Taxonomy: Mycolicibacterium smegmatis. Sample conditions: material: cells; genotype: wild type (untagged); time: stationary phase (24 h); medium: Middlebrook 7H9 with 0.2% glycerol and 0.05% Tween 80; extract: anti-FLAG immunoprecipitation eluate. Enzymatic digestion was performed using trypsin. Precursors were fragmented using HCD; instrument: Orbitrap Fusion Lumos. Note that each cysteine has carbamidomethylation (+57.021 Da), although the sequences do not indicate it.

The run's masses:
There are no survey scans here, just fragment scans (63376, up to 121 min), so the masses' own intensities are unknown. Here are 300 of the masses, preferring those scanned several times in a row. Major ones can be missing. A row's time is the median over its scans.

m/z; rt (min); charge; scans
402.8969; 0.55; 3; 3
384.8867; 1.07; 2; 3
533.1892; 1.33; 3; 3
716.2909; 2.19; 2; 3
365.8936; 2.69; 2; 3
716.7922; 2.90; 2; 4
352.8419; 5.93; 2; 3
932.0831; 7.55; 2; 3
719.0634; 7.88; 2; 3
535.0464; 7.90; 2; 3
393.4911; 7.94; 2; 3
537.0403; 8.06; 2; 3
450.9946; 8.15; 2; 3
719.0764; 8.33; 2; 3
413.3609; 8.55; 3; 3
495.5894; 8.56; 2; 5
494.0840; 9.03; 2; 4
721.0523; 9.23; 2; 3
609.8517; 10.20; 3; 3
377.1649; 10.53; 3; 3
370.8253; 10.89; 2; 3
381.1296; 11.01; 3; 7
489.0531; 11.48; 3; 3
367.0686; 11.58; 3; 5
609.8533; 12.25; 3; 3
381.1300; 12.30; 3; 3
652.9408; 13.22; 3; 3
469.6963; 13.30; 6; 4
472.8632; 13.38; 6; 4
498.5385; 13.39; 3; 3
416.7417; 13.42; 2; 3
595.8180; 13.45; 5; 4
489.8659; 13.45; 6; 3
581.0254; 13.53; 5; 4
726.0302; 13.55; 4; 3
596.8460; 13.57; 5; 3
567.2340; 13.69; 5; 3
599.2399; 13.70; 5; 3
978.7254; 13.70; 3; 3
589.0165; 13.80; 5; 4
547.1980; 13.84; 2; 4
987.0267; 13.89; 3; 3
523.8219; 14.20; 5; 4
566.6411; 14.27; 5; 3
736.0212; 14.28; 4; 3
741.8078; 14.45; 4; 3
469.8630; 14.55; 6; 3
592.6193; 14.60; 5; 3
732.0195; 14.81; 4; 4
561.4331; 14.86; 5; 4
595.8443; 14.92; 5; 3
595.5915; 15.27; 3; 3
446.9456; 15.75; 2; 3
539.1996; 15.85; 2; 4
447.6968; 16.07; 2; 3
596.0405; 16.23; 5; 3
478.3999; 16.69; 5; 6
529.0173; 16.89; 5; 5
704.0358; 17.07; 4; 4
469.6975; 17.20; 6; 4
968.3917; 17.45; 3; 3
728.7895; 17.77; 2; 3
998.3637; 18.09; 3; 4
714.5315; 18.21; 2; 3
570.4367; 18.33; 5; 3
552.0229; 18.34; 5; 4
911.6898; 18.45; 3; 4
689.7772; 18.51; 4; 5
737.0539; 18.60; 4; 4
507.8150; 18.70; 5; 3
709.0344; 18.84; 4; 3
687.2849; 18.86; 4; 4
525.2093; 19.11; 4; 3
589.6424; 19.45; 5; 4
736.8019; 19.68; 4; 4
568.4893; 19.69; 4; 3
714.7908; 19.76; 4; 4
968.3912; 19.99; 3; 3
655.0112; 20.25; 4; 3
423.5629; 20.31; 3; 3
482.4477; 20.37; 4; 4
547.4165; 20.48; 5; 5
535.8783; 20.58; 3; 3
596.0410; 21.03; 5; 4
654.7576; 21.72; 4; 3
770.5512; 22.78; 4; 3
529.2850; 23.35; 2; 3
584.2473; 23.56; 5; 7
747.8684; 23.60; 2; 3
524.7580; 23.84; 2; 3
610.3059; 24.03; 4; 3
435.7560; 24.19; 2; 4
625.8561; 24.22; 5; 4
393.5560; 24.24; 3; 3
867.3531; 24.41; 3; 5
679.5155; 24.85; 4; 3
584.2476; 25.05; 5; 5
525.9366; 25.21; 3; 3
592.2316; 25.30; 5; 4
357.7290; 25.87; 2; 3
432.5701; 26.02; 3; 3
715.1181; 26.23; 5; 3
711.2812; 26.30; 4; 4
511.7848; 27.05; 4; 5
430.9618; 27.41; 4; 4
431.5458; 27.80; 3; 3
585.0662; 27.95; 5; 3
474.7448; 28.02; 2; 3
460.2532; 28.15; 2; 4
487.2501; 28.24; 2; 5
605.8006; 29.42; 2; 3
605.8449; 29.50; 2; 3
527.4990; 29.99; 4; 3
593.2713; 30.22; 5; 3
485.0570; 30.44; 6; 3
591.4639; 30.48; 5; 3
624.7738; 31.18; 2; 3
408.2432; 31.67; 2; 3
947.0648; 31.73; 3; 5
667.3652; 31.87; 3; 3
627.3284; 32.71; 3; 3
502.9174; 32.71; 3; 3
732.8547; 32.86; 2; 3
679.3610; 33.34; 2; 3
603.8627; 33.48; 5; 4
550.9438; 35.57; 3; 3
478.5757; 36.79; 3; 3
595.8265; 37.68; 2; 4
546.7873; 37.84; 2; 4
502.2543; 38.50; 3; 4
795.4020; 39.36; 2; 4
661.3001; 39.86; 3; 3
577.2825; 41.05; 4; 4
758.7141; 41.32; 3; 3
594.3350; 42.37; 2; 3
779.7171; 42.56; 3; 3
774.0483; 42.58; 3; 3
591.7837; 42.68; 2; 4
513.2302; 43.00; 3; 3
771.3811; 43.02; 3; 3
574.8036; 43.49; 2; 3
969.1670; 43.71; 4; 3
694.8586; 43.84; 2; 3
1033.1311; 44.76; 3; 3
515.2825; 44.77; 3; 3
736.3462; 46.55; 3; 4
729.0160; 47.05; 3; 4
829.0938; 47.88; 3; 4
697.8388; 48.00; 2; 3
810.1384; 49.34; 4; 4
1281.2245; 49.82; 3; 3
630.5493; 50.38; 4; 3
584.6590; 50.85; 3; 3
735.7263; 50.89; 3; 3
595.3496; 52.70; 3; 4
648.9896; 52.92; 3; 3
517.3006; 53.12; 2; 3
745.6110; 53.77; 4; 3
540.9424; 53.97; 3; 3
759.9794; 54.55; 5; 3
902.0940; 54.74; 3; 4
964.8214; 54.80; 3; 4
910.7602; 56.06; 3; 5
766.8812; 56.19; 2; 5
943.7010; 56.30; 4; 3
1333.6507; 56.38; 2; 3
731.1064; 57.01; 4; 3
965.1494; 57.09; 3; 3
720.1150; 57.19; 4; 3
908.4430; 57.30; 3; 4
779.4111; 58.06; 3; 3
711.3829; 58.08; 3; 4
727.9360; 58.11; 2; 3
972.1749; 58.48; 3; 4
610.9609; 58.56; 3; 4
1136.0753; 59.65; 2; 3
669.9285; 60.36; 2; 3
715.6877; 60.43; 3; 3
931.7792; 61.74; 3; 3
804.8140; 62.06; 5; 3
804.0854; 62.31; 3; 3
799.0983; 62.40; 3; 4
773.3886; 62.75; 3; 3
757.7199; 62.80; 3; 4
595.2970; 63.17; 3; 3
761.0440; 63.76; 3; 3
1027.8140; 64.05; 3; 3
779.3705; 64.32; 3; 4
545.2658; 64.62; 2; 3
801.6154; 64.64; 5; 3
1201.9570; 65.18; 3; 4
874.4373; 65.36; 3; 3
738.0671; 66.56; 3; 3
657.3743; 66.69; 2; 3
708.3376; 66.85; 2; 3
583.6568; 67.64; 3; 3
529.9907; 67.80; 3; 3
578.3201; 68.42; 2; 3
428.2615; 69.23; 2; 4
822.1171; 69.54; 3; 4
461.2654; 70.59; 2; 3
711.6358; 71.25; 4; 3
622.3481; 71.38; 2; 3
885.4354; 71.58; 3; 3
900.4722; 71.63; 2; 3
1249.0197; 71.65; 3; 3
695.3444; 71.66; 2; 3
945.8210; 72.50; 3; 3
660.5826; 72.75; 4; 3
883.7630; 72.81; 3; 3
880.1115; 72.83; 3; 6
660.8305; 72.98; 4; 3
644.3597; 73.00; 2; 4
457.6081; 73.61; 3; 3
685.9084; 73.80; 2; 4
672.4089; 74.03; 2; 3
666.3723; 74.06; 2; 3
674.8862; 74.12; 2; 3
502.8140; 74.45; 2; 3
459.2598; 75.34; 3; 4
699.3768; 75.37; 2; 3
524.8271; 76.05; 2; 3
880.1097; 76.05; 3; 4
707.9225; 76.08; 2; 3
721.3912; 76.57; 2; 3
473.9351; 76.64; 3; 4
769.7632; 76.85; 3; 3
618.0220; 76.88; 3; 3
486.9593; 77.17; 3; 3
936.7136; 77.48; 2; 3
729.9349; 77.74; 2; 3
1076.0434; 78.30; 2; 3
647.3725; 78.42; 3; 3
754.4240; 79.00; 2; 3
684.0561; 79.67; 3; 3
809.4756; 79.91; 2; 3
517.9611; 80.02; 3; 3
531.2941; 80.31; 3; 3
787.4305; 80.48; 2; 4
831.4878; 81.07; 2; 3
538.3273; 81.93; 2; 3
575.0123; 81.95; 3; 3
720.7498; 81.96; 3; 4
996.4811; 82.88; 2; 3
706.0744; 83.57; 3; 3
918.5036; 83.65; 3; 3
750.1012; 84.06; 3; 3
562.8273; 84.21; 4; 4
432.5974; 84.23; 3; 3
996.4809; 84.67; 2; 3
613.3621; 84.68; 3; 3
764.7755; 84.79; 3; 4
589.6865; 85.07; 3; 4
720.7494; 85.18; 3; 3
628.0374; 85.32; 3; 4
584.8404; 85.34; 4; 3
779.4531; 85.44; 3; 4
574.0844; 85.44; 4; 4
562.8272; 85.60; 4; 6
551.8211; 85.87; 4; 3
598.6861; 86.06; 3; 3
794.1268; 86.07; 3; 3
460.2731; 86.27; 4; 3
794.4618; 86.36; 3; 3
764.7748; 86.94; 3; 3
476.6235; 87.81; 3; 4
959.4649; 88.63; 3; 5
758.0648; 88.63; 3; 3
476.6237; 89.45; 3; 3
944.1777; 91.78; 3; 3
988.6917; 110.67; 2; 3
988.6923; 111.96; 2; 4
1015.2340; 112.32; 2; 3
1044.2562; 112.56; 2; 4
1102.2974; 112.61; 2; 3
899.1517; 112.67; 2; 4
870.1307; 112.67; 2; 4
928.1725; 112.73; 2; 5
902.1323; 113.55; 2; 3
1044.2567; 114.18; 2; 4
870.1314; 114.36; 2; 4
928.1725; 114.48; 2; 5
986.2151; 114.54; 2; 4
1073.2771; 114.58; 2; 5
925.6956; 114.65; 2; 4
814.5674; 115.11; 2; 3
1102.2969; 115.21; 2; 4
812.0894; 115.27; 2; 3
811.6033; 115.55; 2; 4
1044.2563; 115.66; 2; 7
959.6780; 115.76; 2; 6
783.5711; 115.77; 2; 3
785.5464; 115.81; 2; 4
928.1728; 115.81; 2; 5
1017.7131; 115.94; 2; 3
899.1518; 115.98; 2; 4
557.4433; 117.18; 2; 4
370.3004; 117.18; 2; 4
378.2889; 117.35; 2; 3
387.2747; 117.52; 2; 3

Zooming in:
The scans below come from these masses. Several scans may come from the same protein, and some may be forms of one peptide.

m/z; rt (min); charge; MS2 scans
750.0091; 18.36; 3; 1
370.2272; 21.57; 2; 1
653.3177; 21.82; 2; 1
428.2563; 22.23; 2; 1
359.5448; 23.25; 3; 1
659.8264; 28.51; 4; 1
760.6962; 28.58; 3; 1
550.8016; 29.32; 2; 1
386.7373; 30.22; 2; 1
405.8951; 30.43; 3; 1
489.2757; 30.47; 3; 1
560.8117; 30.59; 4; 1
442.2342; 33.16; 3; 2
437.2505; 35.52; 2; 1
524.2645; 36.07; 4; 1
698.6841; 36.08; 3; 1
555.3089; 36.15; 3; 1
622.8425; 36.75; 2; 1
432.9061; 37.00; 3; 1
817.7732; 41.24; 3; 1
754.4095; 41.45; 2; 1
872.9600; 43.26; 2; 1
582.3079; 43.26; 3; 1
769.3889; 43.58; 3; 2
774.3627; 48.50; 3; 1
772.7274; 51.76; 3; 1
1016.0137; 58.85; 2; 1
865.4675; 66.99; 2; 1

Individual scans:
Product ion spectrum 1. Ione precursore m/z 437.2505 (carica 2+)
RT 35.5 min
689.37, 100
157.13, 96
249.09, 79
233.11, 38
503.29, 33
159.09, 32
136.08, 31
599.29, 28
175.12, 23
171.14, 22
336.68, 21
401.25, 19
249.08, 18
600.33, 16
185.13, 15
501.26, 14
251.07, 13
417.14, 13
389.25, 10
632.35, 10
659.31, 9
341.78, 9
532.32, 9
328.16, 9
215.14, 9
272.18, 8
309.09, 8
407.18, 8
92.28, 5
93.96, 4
Top hit: AIWNTIR
Confidence: 70%
Competing matches: none of these - 30%
Marked peaks:
| m/z | ion |
|---|---|
| 689.37 | y5 |
| 157.13 | a2 |
| 503.29 | y4 |
| 159.09 | Imm-W |
| 175.12 | y1 |
| 336.68 | y5-NH3++ |
| 185.13 | b2 |
| 389.25 | y3 |
| 215.14 | TI internal |

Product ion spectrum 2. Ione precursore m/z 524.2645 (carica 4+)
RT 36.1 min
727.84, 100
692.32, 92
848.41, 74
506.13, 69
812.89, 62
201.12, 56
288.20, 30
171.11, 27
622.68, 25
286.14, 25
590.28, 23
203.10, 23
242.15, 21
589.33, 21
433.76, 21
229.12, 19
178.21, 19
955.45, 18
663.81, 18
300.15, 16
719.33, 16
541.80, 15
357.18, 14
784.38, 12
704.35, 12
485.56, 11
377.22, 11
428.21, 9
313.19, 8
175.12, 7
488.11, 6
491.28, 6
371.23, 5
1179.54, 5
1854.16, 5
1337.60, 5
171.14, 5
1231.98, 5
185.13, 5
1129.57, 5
Top hit: VADIAGLAGFSHNHDATEIR
Confidence: 99%
Marked peaks:
| m/z | ion |
|---|---|
| 727.84 | y13++ |
| 692.32 | y12++ |
| 848.41 | y16++ |
| 812.89 | y15++ |
| 201.12 | DI-CO internal |
| 288.20 | y2 |
| 171.11 | b2 |
| 286.14 | b3 |
| 590.28 | y10++ |
| 242.15 | IAG internal |
| 589.33 | y5 |
| 229.12 | DI internal |
| 955.45 | y8 |
| 663.81 | y11++ |
| 300.15 | ADI internal |
| 719.33 | y13-NH3++ |
| 357.18 | DIAG internal |
| 784.38 | y14++ |
| 704.35 | y6 |
| 485.56 | y13+++ |
| 313.19 | AGLA internal |
| 175.12 | y1 |
| 1179.54 | y10 |
| 185.13 | IA internal |

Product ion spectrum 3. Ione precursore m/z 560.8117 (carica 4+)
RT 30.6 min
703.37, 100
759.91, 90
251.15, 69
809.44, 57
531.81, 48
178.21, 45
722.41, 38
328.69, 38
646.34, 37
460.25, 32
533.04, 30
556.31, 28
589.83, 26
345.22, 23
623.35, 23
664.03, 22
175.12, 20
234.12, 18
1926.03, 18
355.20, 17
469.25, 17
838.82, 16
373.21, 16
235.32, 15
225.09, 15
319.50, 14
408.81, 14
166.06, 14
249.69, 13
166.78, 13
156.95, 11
Top hit: LHTGTLVLNNDLRHPVDVAR
Confidence: 99%
Marked peaks:
| m/z | ion |
|---|---|
| 703.37 | y12++ |
| 759.91 | y13++ |
| 251.15 | b2 |
| 809.44 | y14++ |
| 531.81 | y9++ |
| 722.41 | b7 |
| 328.69 | y6++ |
| 646.34 | b12++ |
| 460.25 | y4 |
| 556.31 | precursor-H2O++++ |
| 345.22 | y3 |
| 623.35 | b6 |
| 664.03 | y18+++ |
| 175.12 | y1 |
| 469.25 | y12+++ |
| 373.21 | TGTL internal |

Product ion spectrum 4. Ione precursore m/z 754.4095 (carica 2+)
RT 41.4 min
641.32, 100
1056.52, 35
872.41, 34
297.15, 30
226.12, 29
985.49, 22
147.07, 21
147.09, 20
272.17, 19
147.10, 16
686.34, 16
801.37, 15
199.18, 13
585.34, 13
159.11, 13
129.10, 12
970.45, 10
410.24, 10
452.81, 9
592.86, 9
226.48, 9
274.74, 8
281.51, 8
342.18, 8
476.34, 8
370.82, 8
Top hit: IIPQALADADVEPR
Confidence: 99%
Marked peaks:
| m/z | ion |
|---|---|
| 641.32 | y12++ |
| 1056.52 | y10 |
| 872.41 | y8 |
| 297.15 | PQA internal |
| 226.12 | PQ internal |
| 985.49 | y9 |
| 272.17 | y2 |
| 686.34 | y6 |
| 801.37 | y7 |
| 199.18 | a2 |
| 410.24 | IPQA internal |

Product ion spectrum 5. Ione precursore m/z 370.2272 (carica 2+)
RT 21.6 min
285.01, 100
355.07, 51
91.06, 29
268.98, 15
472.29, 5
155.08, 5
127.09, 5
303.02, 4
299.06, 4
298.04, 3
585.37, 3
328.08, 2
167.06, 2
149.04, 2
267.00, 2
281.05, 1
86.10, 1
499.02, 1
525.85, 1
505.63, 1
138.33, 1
Top hit: GPLTVPR
Confidence: 55%
Competing matches: none of these - 45%
Marked peaks:
| m/z | ion |
|---|---|
| 472.29 | y4 |
| 155.08 | b2 |
| 127.09 | a2 |
| 585.37 | y5 |
| 86.10 | Imm-L/I |

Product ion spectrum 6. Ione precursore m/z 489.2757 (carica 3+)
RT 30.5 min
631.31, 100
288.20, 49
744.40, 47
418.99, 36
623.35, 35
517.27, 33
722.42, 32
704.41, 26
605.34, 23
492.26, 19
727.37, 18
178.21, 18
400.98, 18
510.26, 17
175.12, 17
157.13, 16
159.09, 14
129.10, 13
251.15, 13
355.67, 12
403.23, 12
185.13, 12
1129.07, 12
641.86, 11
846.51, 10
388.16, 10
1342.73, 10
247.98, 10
Relative to scan 3, the neutral mass is about 774.41 Da lighter. Shared peaks include scan 3's b2, b6, b7 and y1.
Top hit: LHTGTLVLNNDLR
Confidence: 99%
Marked peaks:
| m/z | ion |
|---|---|
| 631.31 | y5 |
| 288.20 | y2 |
| 744.40 | y6 |
| 623.35 | b6 |
| 517.27 | y4 |
| 722.42 | b7 |
| 704.41 | b7-H2O |
| 605.34 | b6-H2O |
| 492.26 | b5-H2O |
| 727.37 | y6-NH3 |
| 510.26 | b5 |
| 175.12 | y1 |
| 251.15 | b2 |
| 403.23 | y3 |

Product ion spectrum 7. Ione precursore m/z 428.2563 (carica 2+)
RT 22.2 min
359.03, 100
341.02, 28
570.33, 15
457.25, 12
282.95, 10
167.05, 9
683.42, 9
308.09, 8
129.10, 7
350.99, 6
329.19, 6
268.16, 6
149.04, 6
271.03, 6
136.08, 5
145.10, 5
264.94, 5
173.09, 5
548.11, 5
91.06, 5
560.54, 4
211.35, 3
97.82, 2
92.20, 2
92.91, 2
Top hit: ATLLQGPR
Confidence: 99%
Marked peaks:
| m/z | ion |
|---|---|
| 570.33 | y5 |
| 457.25 | y4 |
| 683.42 | y6 |
| 329.19 | y3 |
| 268.16 | b3-H2O |
| 145.10 | a2 |
| 173.09 | b2 |

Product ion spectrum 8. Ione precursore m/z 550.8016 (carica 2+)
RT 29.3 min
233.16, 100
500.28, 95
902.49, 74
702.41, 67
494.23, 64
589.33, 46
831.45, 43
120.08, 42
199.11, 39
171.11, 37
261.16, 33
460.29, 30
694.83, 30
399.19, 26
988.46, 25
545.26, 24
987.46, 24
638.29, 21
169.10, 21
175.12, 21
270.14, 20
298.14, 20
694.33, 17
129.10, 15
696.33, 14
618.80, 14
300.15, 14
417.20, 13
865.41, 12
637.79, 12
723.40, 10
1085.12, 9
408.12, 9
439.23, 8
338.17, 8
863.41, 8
Top hit: TPAEIETLAR
Confidence: 99%
Marked peaks:
| m/z | ion |
|---|---|
| 500.28 | y9++ |
| 902.49 | y8 |
| 702.41 | y6 |
| 589.33 | y5 |
| 831.45 | y7 |
| 199.11 | b2 |
| 171.11 | a2 |
| 460.29 | y4 |
| 399.19 | b4 |
| 169.10 | PA internal |
| 175.12 | y1 |
| 270.14 | b3 |
| 298.14 | PAE internal |

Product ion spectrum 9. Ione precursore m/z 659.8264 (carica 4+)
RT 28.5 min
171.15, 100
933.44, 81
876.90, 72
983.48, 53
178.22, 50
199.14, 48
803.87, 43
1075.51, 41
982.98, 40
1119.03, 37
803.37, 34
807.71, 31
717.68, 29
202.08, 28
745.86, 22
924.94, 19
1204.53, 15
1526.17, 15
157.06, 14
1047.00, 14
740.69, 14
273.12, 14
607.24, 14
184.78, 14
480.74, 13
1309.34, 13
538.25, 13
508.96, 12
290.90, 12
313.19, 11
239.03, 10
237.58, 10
Top hit: VVNSSGQVLFDASKEDNGEERIDK
Confidence: 99%
Marked peaks:
| m/z | ion |
|---|---|
| 171.15 | a2 |
| 933.44 | y16++ |
| 876.90 | y15++ |
| 983.48 | y17++ isotope |
| 199.14 | b2 |
| 803.87 | y14++ isotope |
| 982.98 | y17++ |
| 1119.03 | y20++ |
| 803.37 | y14++ |
| 202.08 | NS internal |
| 745.86 | y13++ |
| 924.94 | y16-NH3++ |
| 1204.53 | y10 |
| 1047.00 | y18++ |
| 273.12 | SGQ internal |
| 480.74 | y8++ |
| 538.25 | y9++ |
| 313.19 | b3 |

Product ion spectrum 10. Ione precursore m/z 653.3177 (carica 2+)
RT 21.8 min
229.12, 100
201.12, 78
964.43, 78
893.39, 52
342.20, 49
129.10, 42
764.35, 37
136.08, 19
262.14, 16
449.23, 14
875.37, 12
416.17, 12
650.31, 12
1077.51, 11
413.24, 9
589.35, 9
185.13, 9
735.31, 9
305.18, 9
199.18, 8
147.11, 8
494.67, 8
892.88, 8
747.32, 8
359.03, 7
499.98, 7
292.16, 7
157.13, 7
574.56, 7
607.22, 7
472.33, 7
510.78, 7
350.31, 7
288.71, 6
Top hit: DLLAENSNGSTGK
Confidence: 99%
Marked peaks:
| m/z | ion |
|---|---|
| 229.12 | b2 |
| 201.12 | a2 |
| 964.43 | y10 |
| 893.39 | y9 |
| 342.20 | b3 |
| 129.10 | y1-H2O |
| 764.35 | y8 |
| 449.23 | y5 |
| 875.37 | y9-H2O |
| 650.31 | y7 |
| 1077.51 | y11 |
| 413.24 | b4 |
| 185.13 | LA internal |
| 305.18 | y3 |
| 147.11 | y1 |
| 747.32 | y8-NH3 |
| 157.13 | LA-CO internal |

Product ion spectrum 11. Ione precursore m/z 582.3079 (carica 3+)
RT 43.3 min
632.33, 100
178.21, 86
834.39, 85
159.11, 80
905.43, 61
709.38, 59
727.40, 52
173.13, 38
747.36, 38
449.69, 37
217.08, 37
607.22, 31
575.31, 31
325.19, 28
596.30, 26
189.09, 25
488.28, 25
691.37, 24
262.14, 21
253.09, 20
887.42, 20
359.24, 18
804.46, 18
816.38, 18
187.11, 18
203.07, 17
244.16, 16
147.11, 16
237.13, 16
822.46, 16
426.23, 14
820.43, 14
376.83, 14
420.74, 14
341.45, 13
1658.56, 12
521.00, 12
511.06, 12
Top hit: TPQVSTILASDGSEIAR
Confidence: 99%
Marked peaks:
| m/z | ion |
|---|---|
| 632.33 | y6 |
| 834.39 | y8 |
| 159.11 | VS-CO internal |
| 905.43 | y9 |
| 709.38 | b7-H2O |
| 727.40 | b7 |
| 747.36 | y7 |
| 217.08 | SE internal |
| 575.31 | y5 |
| 325.19 | PQV internal |
| 596.30 | b6-H2O |
| 189.09 | ST internal |
| 488.28 | y4 |
| 887.42 | y9-H2O |
| 359.24 | y3 |
| 816.38 | y8-H2O |
| 187.11 | VS internal |
| 203.07 | SD internal |
| 822.46 | b8-H2O |
| 426.23 | b4 |

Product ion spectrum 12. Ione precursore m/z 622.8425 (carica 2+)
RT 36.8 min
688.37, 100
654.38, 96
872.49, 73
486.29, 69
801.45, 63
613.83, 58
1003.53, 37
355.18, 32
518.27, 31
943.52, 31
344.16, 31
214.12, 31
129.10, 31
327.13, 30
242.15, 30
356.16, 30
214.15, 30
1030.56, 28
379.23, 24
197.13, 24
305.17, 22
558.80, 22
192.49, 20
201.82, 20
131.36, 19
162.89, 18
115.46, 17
Top hit: QIMALGITNQR
Confidence: 99%
Marked peaks:
| m/z | ion |
|---|---|
| 688.37 | y6 |
| 872.49 | y8 |
| 801.45 | y7 |
| 613.83 | precursor-H2O++ |
| 1003.53 | y9 |
| 355.18 | b3-H2O |
| 518.27 | y4 |
| 344.16 | TNQ internal |
| 242.15 | b2 |
| 356.16 | b3-NH3 |
| 214.15 | a2 |

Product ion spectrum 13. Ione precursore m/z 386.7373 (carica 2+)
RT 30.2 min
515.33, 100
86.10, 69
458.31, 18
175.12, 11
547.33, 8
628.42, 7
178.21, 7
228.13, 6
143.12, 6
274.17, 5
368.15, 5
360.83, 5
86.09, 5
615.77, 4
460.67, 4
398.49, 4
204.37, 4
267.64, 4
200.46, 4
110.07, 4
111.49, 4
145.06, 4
Top hit: SGIGGLIR
Confidence: 95%
Marked peaks:
| m/z | ion |
|---|---|
| 515.33 | y5 |
| 86.10 | Imm-L/I |
| 458.31 | y4 |
| 175.12 | y1 |
| 628.42 | y6 |
| 228.13 | GIG internal |
| 145.06 | b2 |

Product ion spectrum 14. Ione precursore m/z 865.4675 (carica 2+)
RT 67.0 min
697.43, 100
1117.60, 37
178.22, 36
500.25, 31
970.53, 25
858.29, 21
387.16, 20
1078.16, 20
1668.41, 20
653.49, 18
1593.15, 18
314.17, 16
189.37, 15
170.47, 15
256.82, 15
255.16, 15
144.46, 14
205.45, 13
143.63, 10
Top hit: WAELIFTGDPGLAIAR
Confidence: 90%
Marked peaks:
| m/z | ion |
|---|---|
| 697.43 | y7 |
| 1117.60 | y11 |
| 500.25 | b4 |
| 970.53 | y10 |
| 387.16 | b3 |
| 314.17 | AEL internal |

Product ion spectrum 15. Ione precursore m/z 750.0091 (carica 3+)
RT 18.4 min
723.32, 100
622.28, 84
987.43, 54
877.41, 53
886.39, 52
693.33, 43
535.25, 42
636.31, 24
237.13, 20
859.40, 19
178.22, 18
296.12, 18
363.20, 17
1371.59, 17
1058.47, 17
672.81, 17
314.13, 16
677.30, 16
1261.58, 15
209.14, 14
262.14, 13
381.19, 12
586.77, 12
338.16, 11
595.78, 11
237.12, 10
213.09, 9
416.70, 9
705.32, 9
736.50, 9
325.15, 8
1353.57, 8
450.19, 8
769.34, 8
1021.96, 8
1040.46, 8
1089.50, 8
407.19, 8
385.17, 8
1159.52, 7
Top hit: HVSGPGTGPSPDTATYTSGDRTS
Confidence: 99%
Marked peaks:
| m/z | ion |
|---|---|
| 723.32 | y7 |
| 622.28 | y6 |
| 987.43 | y9 |
| 877.41 | b10 |
| 886.39 | y8 |
| 693.33 | b8 |
| 535.25 | y5 |
| 636.31 | b7 |
| 237.13 | b2 |
| 859.40 | b10-H2O |
| 296.12 | PDT-H2O internal |
| 363.20 | y3 |
| 1371.59 | y13 |
| 1058.47 | y10 |
| 672.81 | b15-H2O++ |
| 314.13 | PDT internal |
| 677.30 | y13-H2O++ |
| 1261.58 | b14 |
| 209.14 | a2 |
| 381.19 | b4 |
| 586.77 | b13-H2O++ |
| 338.16 | b8-H2O++ |
| 595.78 | b13++ |
| 213.09 | PD internal |
| 705.32 | y7-H2O |
| 769.34 | y15-H2O++ |
| 1040.46 | y10-H2O |
| 1089.50 | b12 |
| 385.17 | PDTA internal |
| 1159.52 | y11 |

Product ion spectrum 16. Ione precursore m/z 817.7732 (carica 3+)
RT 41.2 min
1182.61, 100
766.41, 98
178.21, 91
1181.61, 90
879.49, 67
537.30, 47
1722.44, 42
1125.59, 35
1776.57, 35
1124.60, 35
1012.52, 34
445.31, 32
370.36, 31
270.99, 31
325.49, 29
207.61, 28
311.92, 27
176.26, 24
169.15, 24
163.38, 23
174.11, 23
Top hit: AIKNNLFGGGGLQGGSTITQQYVK
Confidence: 60%
Competing matches: none of these - 40%
Marked peaks:
| m/z | ion |
|---|---|
| 1182.61 | y11 isotope |
| 766.41 | y6 |
| 1181.61 | y11 |
| 879.49 | y7 |
| 537.30 | y4 |
| 1125.59 | b12-NH3 |
| 1124.60 | y10 |
| 1012.52 | b11-NH3 |

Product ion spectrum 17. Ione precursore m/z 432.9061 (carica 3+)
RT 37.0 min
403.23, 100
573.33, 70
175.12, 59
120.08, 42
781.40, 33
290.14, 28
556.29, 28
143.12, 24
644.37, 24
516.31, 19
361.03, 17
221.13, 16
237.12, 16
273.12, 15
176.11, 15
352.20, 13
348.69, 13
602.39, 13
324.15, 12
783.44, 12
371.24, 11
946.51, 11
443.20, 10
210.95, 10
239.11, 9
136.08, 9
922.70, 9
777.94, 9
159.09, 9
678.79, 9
Top hit: LTHFGPAGLLDR
Confidence: 99%
Marked peaks:
| m/z | ion |
|---|---|
| 403.23 | y3 |
| 573.33 | y5 |
| 175.12 | y1 |
| 120.08 | Imm-F |
| 781.40 | b8 |
| 290.14 | y2 |
| 556.29 | b5 |
| 644.37 | y6 |
| 516.31 | y4 |
| 273.12 | y2-NH3 |
| 352.20 | b3 |
| 443.20 | THFG internal |
| 239.11 | TH internal |

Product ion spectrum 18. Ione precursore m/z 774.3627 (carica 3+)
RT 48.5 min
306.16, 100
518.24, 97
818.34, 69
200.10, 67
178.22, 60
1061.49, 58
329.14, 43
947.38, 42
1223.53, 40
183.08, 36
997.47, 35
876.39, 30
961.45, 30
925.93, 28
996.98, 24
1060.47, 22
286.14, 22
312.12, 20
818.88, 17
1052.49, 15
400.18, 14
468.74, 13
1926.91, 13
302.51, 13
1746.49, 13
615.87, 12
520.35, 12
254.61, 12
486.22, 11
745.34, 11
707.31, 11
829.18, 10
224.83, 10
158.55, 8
Top hit: AQEAAVDAVDKYLEGQDPDMR
Confidence: 99%
Marked peaks:
| m/z | ion |
|---|---|
| 306.16 | y2 |
| 518.24 | y4 |
| 818.34 | y7 |
| 200.10 | b2 |
| 1061.49 | y19++ |
| 329.14 | b3 |
| 947.38 | y8 |
| 1223.53 | y10 |
| 183.08 | b2-NH3 |
| 876.39 | y15++ |
| 961.45 | y17++ |
| 925.93 | y16++ |
| 1060.47 | y9 |
| 286.14 | AVD internal |
| 312.12 | b3-NH3 |
| 818.88 | y14++ |
| 1052.49 | y19-H2O++ |
| 400.18 | b4 |

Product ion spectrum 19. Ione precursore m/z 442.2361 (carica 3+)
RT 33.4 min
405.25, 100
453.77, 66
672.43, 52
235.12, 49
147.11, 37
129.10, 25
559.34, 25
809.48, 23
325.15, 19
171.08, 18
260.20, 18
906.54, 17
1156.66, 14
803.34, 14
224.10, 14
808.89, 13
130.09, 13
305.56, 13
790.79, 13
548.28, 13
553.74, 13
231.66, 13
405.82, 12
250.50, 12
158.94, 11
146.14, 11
Top hit: ESAMPHLAEVIK
Confidence: 99%
Marked peaks:
| m/z | ion |
|---|---|
| 405.25 | y7++ |
| 453.77 | y8++ |
| 672.43 | y6 |
| 235.12 | PH internal |
| 147.11 | y1 |
| 129.10 | y1-H2O |
| 559.34 | y5 |
| 809.48 | y7 |
| 260.20 | y2 |
| 906.54 | y8 |
| 130.09 | y1-NH3 |
| 548.28 | PHLAE internal |

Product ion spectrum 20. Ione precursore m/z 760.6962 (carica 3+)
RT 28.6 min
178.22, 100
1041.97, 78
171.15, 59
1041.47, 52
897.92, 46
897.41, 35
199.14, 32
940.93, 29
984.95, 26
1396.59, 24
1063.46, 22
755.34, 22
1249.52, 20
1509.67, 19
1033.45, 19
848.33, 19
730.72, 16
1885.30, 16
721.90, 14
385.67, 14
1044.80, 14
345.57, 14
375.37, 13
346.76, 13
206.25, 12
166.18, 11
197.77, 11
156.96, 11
Compared with scan 9, this peptide measures about 356.21 Da lighter. Shared peaks include that scan's b2. Shifted by that mass, divided by the ion's charge: that scan's y10 to 848.33 (y7 here), y16++ to 755.34 (y13++ here), y20++ to 940.93 (y17++ here).
Top hit: VVNSSGQVLFDASKEDNGEER
Confidence: 90%
Marked peaks:
| m/z | ion |
|---|---|
| 1041.97 | y19++ isotope |
| 171.15 | a2 |
| 1041.47 | y19++ |
| 897.92 | y16++ isotope |
| 897.41 | y16++ |
| 199.14 | b2 |
| 940.93 | y17++ |
| 1396.59 | y12 |
| 1063.46 | y9 |
| 755.34 | y13++ |
| 1249.52 | y11 |
| 1509.67 | y13 |
| 848.33 | y7 |

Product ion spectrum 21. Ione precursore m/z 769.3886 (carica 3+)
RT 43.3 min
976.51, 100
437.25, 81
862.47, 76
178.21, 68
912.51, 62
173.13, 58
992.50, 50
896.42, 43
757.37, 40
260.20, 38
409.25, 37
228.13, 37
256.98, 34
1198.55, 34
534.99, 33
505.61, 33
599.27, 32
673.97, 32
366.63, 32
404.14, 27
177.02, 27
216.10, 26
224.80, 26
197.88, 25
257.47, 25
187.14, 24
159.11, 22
Top hit: not identified

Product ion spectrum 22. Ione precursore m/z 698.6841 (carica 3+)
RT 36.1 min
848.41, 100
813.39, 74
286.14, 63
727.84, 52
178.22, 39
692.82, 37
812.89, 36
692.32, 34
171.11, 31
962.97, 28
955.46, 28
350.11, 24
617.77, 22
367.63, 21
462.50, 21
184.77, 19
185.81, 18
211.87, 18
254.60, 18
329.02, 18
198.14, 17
Same neutral mass as scan 2, in a different charge state and at about the same time. The peaks in common include that scan's b2, b3, y8, y12++, y13++, y15++ and y16++.
Top hit: VADIAGLAGFSHNHDATEIR
Confidence: 90%
Marked peaks:
| m/z | ion |
|---|---|
| 848.41 | y16++ |
| 286.14 | b3 |
| 727.84 | y13++ |
| 692.82 | y12++ isotope |
| 812.89 | y15++ |
| 692.32 | y12++ |
| 171.11 | b2 |
| 955.46 | y8 |

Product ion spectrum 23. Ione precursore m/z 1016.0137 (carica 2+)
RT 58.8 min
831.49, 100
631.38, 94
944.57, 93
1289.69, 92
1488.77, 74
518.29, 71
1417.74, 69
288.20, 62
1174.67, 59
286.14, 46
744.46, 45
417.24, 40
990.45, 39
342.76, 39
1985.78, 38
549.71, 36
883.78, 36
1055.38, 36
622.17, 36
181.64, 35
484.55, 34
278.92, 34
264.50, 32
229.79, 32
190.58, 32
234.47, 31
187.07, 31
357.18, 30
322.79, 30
Top hit: GEVEQAQDTELSILTEIR
Confidence: 99%
Marked peaks:
| m/z | ion |
|---|---|
| 831.49 | y7 |
| 631.38 | y5 |
| 944.57 | y8 |
| 1289.69 | y11 |
| 1488.77 | y13 |
| 518.29 | y4 |
| 1417.74 | y12 |
| 288.20 | y2 |
| 1174.67 | y10 |
| 286.14 | b3 |
| 744.46 | y6 |
| 417.24 | y3 |
| 187.07 | b2 |
| 357.18 | VEQ internal |

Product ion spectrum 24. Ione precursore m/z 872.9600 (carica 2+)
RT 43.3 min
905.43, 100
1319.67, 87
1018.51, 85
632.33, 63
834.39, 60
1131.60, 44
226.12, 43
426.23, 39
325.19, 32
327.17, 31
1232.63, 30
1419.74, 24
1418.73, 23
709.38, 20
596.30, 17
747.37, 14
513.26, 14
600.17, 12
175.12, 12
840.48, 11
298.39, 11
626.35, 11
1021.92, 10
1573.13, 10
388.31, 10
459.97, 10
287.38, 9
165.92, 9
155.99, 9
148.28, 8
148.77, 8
Same neutral mass as scan 11, in a different charge state and at about the same time. Shared peaks include that scan's b4, y6, y7, y8 and y9.
Top hit: TPQVSTILASDGSEIAR
Confidence: 99%
Marked peaks:
| m/z | ion |
|---|---|
| 905.43 | y9 |
| 1319.67 | y13 |
| 1018.51 | y10 |
| 632.33 | y6 |
| 834.39 | y8 |
| 1131.60 | y11 |
| 226.12 | PQ internal |
| 426.23 | b4 |
| 325.19 | PQV internal |
| 327.17 | b3 |
| 1232.63 | y12 |
| 1419.74 | y14 isotope |
| 1418.73 | y14 |
| 709.38 | b7-H2O |
| 596.30 | b6-H2O |
| 747.37 | y7 |
| 513.26 | b5 |
| 175.12 | y1 |
| 840.48 | b8 |
| 626.35 | PQVSTI internal |

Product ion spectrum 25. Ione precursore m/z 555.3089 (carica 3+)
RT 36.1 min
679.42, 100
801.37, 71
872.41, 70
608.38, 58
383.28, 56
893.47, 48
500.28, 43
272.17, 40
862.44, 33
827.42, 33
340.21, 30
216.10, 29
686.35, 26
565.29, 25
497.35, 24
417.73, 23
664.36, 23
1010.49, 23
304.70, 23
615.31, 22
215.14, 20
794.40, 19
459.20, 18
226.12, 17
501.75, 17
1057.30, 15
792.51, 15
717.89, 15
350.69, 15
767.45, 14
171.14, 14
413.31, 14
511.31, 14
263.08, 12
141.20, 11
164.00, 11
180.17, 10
Against scan 4, the neutral mass is about 156.10 Da heavier. The peaks in common include that scan's y2, y6, y7 and y8.
Top hit: RIIPQALADADVEPR
Confidence: 99%
Marked peaks:
| m/z | ion |
|---|---|
| 679.42 | b6 |
| 801.37 | y7 |
| 872.41 | y8 |
| 608.38 | b5 |
| 383.28 | b3 |
| 500.28 | y4 |
| 272.17 | y2 |
| 340.21 | b6++ |
| 686.35 | y6 |
| 304.70 | b5++ |
| 615.31 | y5 |
| 226.12 | PQ internal |
| 792.51 | b7 |

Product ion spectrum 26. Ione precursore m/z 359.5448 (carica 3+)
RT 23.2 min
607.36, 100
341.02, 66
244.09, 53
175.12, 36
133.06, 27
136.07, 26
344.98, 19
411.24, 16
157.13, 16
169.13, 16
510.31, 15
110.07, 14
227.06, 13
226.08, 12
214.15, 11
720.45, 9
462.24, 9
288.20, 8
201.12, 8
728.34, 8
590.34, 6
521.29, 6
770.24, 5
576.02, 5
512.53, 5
Top hit: IDQIPVHVR
Confidence: 99%
Marked peaks:
| m/z | ion |
|---|---|
| 607.36 | y5 |
| 244.09 | DQ internal |
| 175.12 | y1 |
| 411.24 | y3 |
| 510.31 | y4 |
| 110.07 | Imm-H |
| 720.45 | y6 |
| 201.12 | a2 |
| 590.34 | y5-NH3 |

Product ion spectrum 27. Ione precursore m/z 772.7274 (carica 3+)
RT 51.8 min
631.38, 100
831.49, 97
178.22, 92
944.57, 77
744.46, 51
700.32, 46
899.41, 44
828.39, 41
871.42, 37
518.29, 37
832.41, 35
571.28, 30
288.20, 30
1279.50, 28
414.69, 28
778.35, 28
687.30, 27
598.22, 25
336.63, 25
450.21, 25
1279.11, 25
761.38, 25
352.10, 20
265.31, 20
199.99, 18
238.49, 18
Against scan 23, the neutral mass is about 285.15 Da heavier. Shared peaks include that scan's y2, y4, y5, y6, y7 and y8. Shifted by that mass: that scan's b3 to 571.28 (b5 here).
Top hit: ERGEVEQAQDTELSILTEIR
Confidence: 99%
Marked peaks:
| m/z | ion |
|---|---|
| 631.38 | y5 |
| 831.49 | y7 |
| 944.57 | y8 |
| 744.46 | y6 |
| 700.32 | b6 |
| 899.41 | b8 |
| 828.39 | b7 |
| 871.42 | a8 |
| 518.29 | y4 |
| 571.28 | b5 |
| 288.20 | y2 |
| 414.69 | b7++ |
| 450.21 | b8++ |

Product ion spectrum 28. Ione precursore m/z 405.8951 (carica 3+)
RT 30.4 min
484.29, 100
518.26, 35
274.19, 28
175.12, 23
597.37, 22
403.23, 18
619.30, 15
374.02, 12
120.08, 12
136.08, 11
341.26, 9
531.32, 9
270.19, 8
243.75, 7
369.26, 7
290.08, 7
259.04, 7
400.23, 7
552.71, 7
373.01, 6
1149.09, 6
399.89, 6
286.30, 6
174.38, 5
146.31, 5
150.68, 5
Top hit: RLVDLTDEVR
Confidence: 99%
Marked peaks:
| m/z | ion |
|---|---|
| 484.29 | b4 |
| 518.26 | y4 |
| 274.19 | y2 |
| 175.12 | y1 |
| 597.37 | b5 |
| 403.23 | y3 |
| 619.30 | y5 |
| 341.26 | a3 |
| 270.19 | b2 |
| 369.26 | b3 |
| 400.23 | precursor-H2O+++ isotope |
| 399.89 | precursor-H2O+++ |

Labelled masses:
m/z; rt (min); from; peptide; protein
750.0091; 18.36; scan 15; HVSGPGTGPSPDTATYTSGDRTS; mscL
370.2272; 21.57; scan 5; GPLTVPR (uncertain); Nitrilotriacetate monooxygenase component A (A0R6R2), if the peptide is right
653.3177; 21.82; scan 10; DLLAENSNGSTGK; mscL
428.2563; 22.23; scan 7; ATLLQGPR; Nitrilotriacetate monooxygenase component A (A0R6R2)
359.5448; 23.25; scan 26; IDQIPVHVR; ponA1
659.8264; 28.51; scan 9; VVNSSGQVLFDASKEDNGEERIDK; ponA1
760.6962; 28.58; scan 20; VVNSSGQVLFDASKEDNGEER; ponA1
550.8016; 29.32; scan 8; TPAEIETLAR; glpK
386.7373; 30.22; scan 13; SGIGGLIR; ponA1
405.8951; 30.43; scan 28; RLVDLTDEVR; NovD (A0QWQ3)
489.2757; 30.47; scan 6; LHTGTLVLNNDLR; Oxidoreductase (I7G6S5)
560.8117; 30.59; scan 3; LHTGTLVLNNDLRHPVDVAR; Oxidoreductase (I7G6S5)
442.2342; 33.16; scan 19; ESAMPHLAEVIK; Oxidoreductase (I7G6S5)
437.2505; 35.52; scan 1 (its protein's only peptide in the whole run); AIWNTIR (uncertain); kgtP, if the peptide is right (rests on one peptide)
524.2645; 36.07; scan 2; VADIAGLAGFSHNHDATEIR; Oxidoreductase (I7G6S5)
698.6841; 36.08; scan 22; VADIAGLAGFSHNHDATEIR; Oxidoreductase (I7G6S5)
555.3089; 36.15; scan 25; RIIPQALADADVEPR; glpK
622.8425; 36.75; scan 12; QIMALGITNQR; glpK
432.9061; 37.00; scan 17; LTHFGPAGLLDR; Oxidoreductase (I7G6S5)
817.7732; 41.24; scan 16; AIKNNLFGGGGLQGGSTITQQYVK (uncertain); ponA1, if the peptide is right
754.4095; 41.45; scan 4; IIPQALADADVEPR; glpK
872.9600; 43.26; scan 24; TPQVSTILASDGSEIAR; ponA1
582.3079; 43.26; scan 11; TPQVSTILASDGSEIAR; ponA1
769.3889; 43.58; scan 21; unknown; -
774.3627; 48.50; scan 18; AQEAAVDAVDKYLEGQDPDMR; ponA1
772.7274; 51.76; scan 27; ERGEVEQAQDTELSILTEIR; mscL
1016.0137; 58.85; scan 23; GEVEQAQDTELSILTEIR; mscL
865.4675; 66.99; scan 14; WAELIFTGDPGLAIAR; Nitrilotriacetate monooxygenase component A (A0R6R2)

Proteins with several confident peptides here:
- Scans 2, 3, 6, 17, 19 and 22: 5 peptides of Oxidoreductase (MSMEI_2458, I7G6S5). These scans cover residues 66-85, 186-217 and 305-316 of its 319 residues.
- Scans 4, 8, 12 and 25: 4 peptides of Glycerol kinase (glpK, A0R726). These scans cover residues 58-83 and 326-335 of its 505 residues.
- Scans 7 and 14: 2 peptides of Nitrilotriacetate monooxygenase component A (MSMEG_6641, A0R6R2). These scans cover residues 242-257 and 369-376 of its 453 residues. Scan 5 may belong here too.
- Scans 9, 11, 13, 18, 20, 24 and 26: 6 peptides of Penicillin-binding protein 1A (ponA1, A0R7G2). These scans cover residues 107-123, 136-144, 201-208, 370-390 and 565-588 of its 785 residues. Scan 16 may belong here too.
- Scans 10, 15, 23 and 27: 4 peptides of Large-conductance mechanosensitive channel (mscL, I7G7T0). These scans cover residues 101-156 of its 156 residues.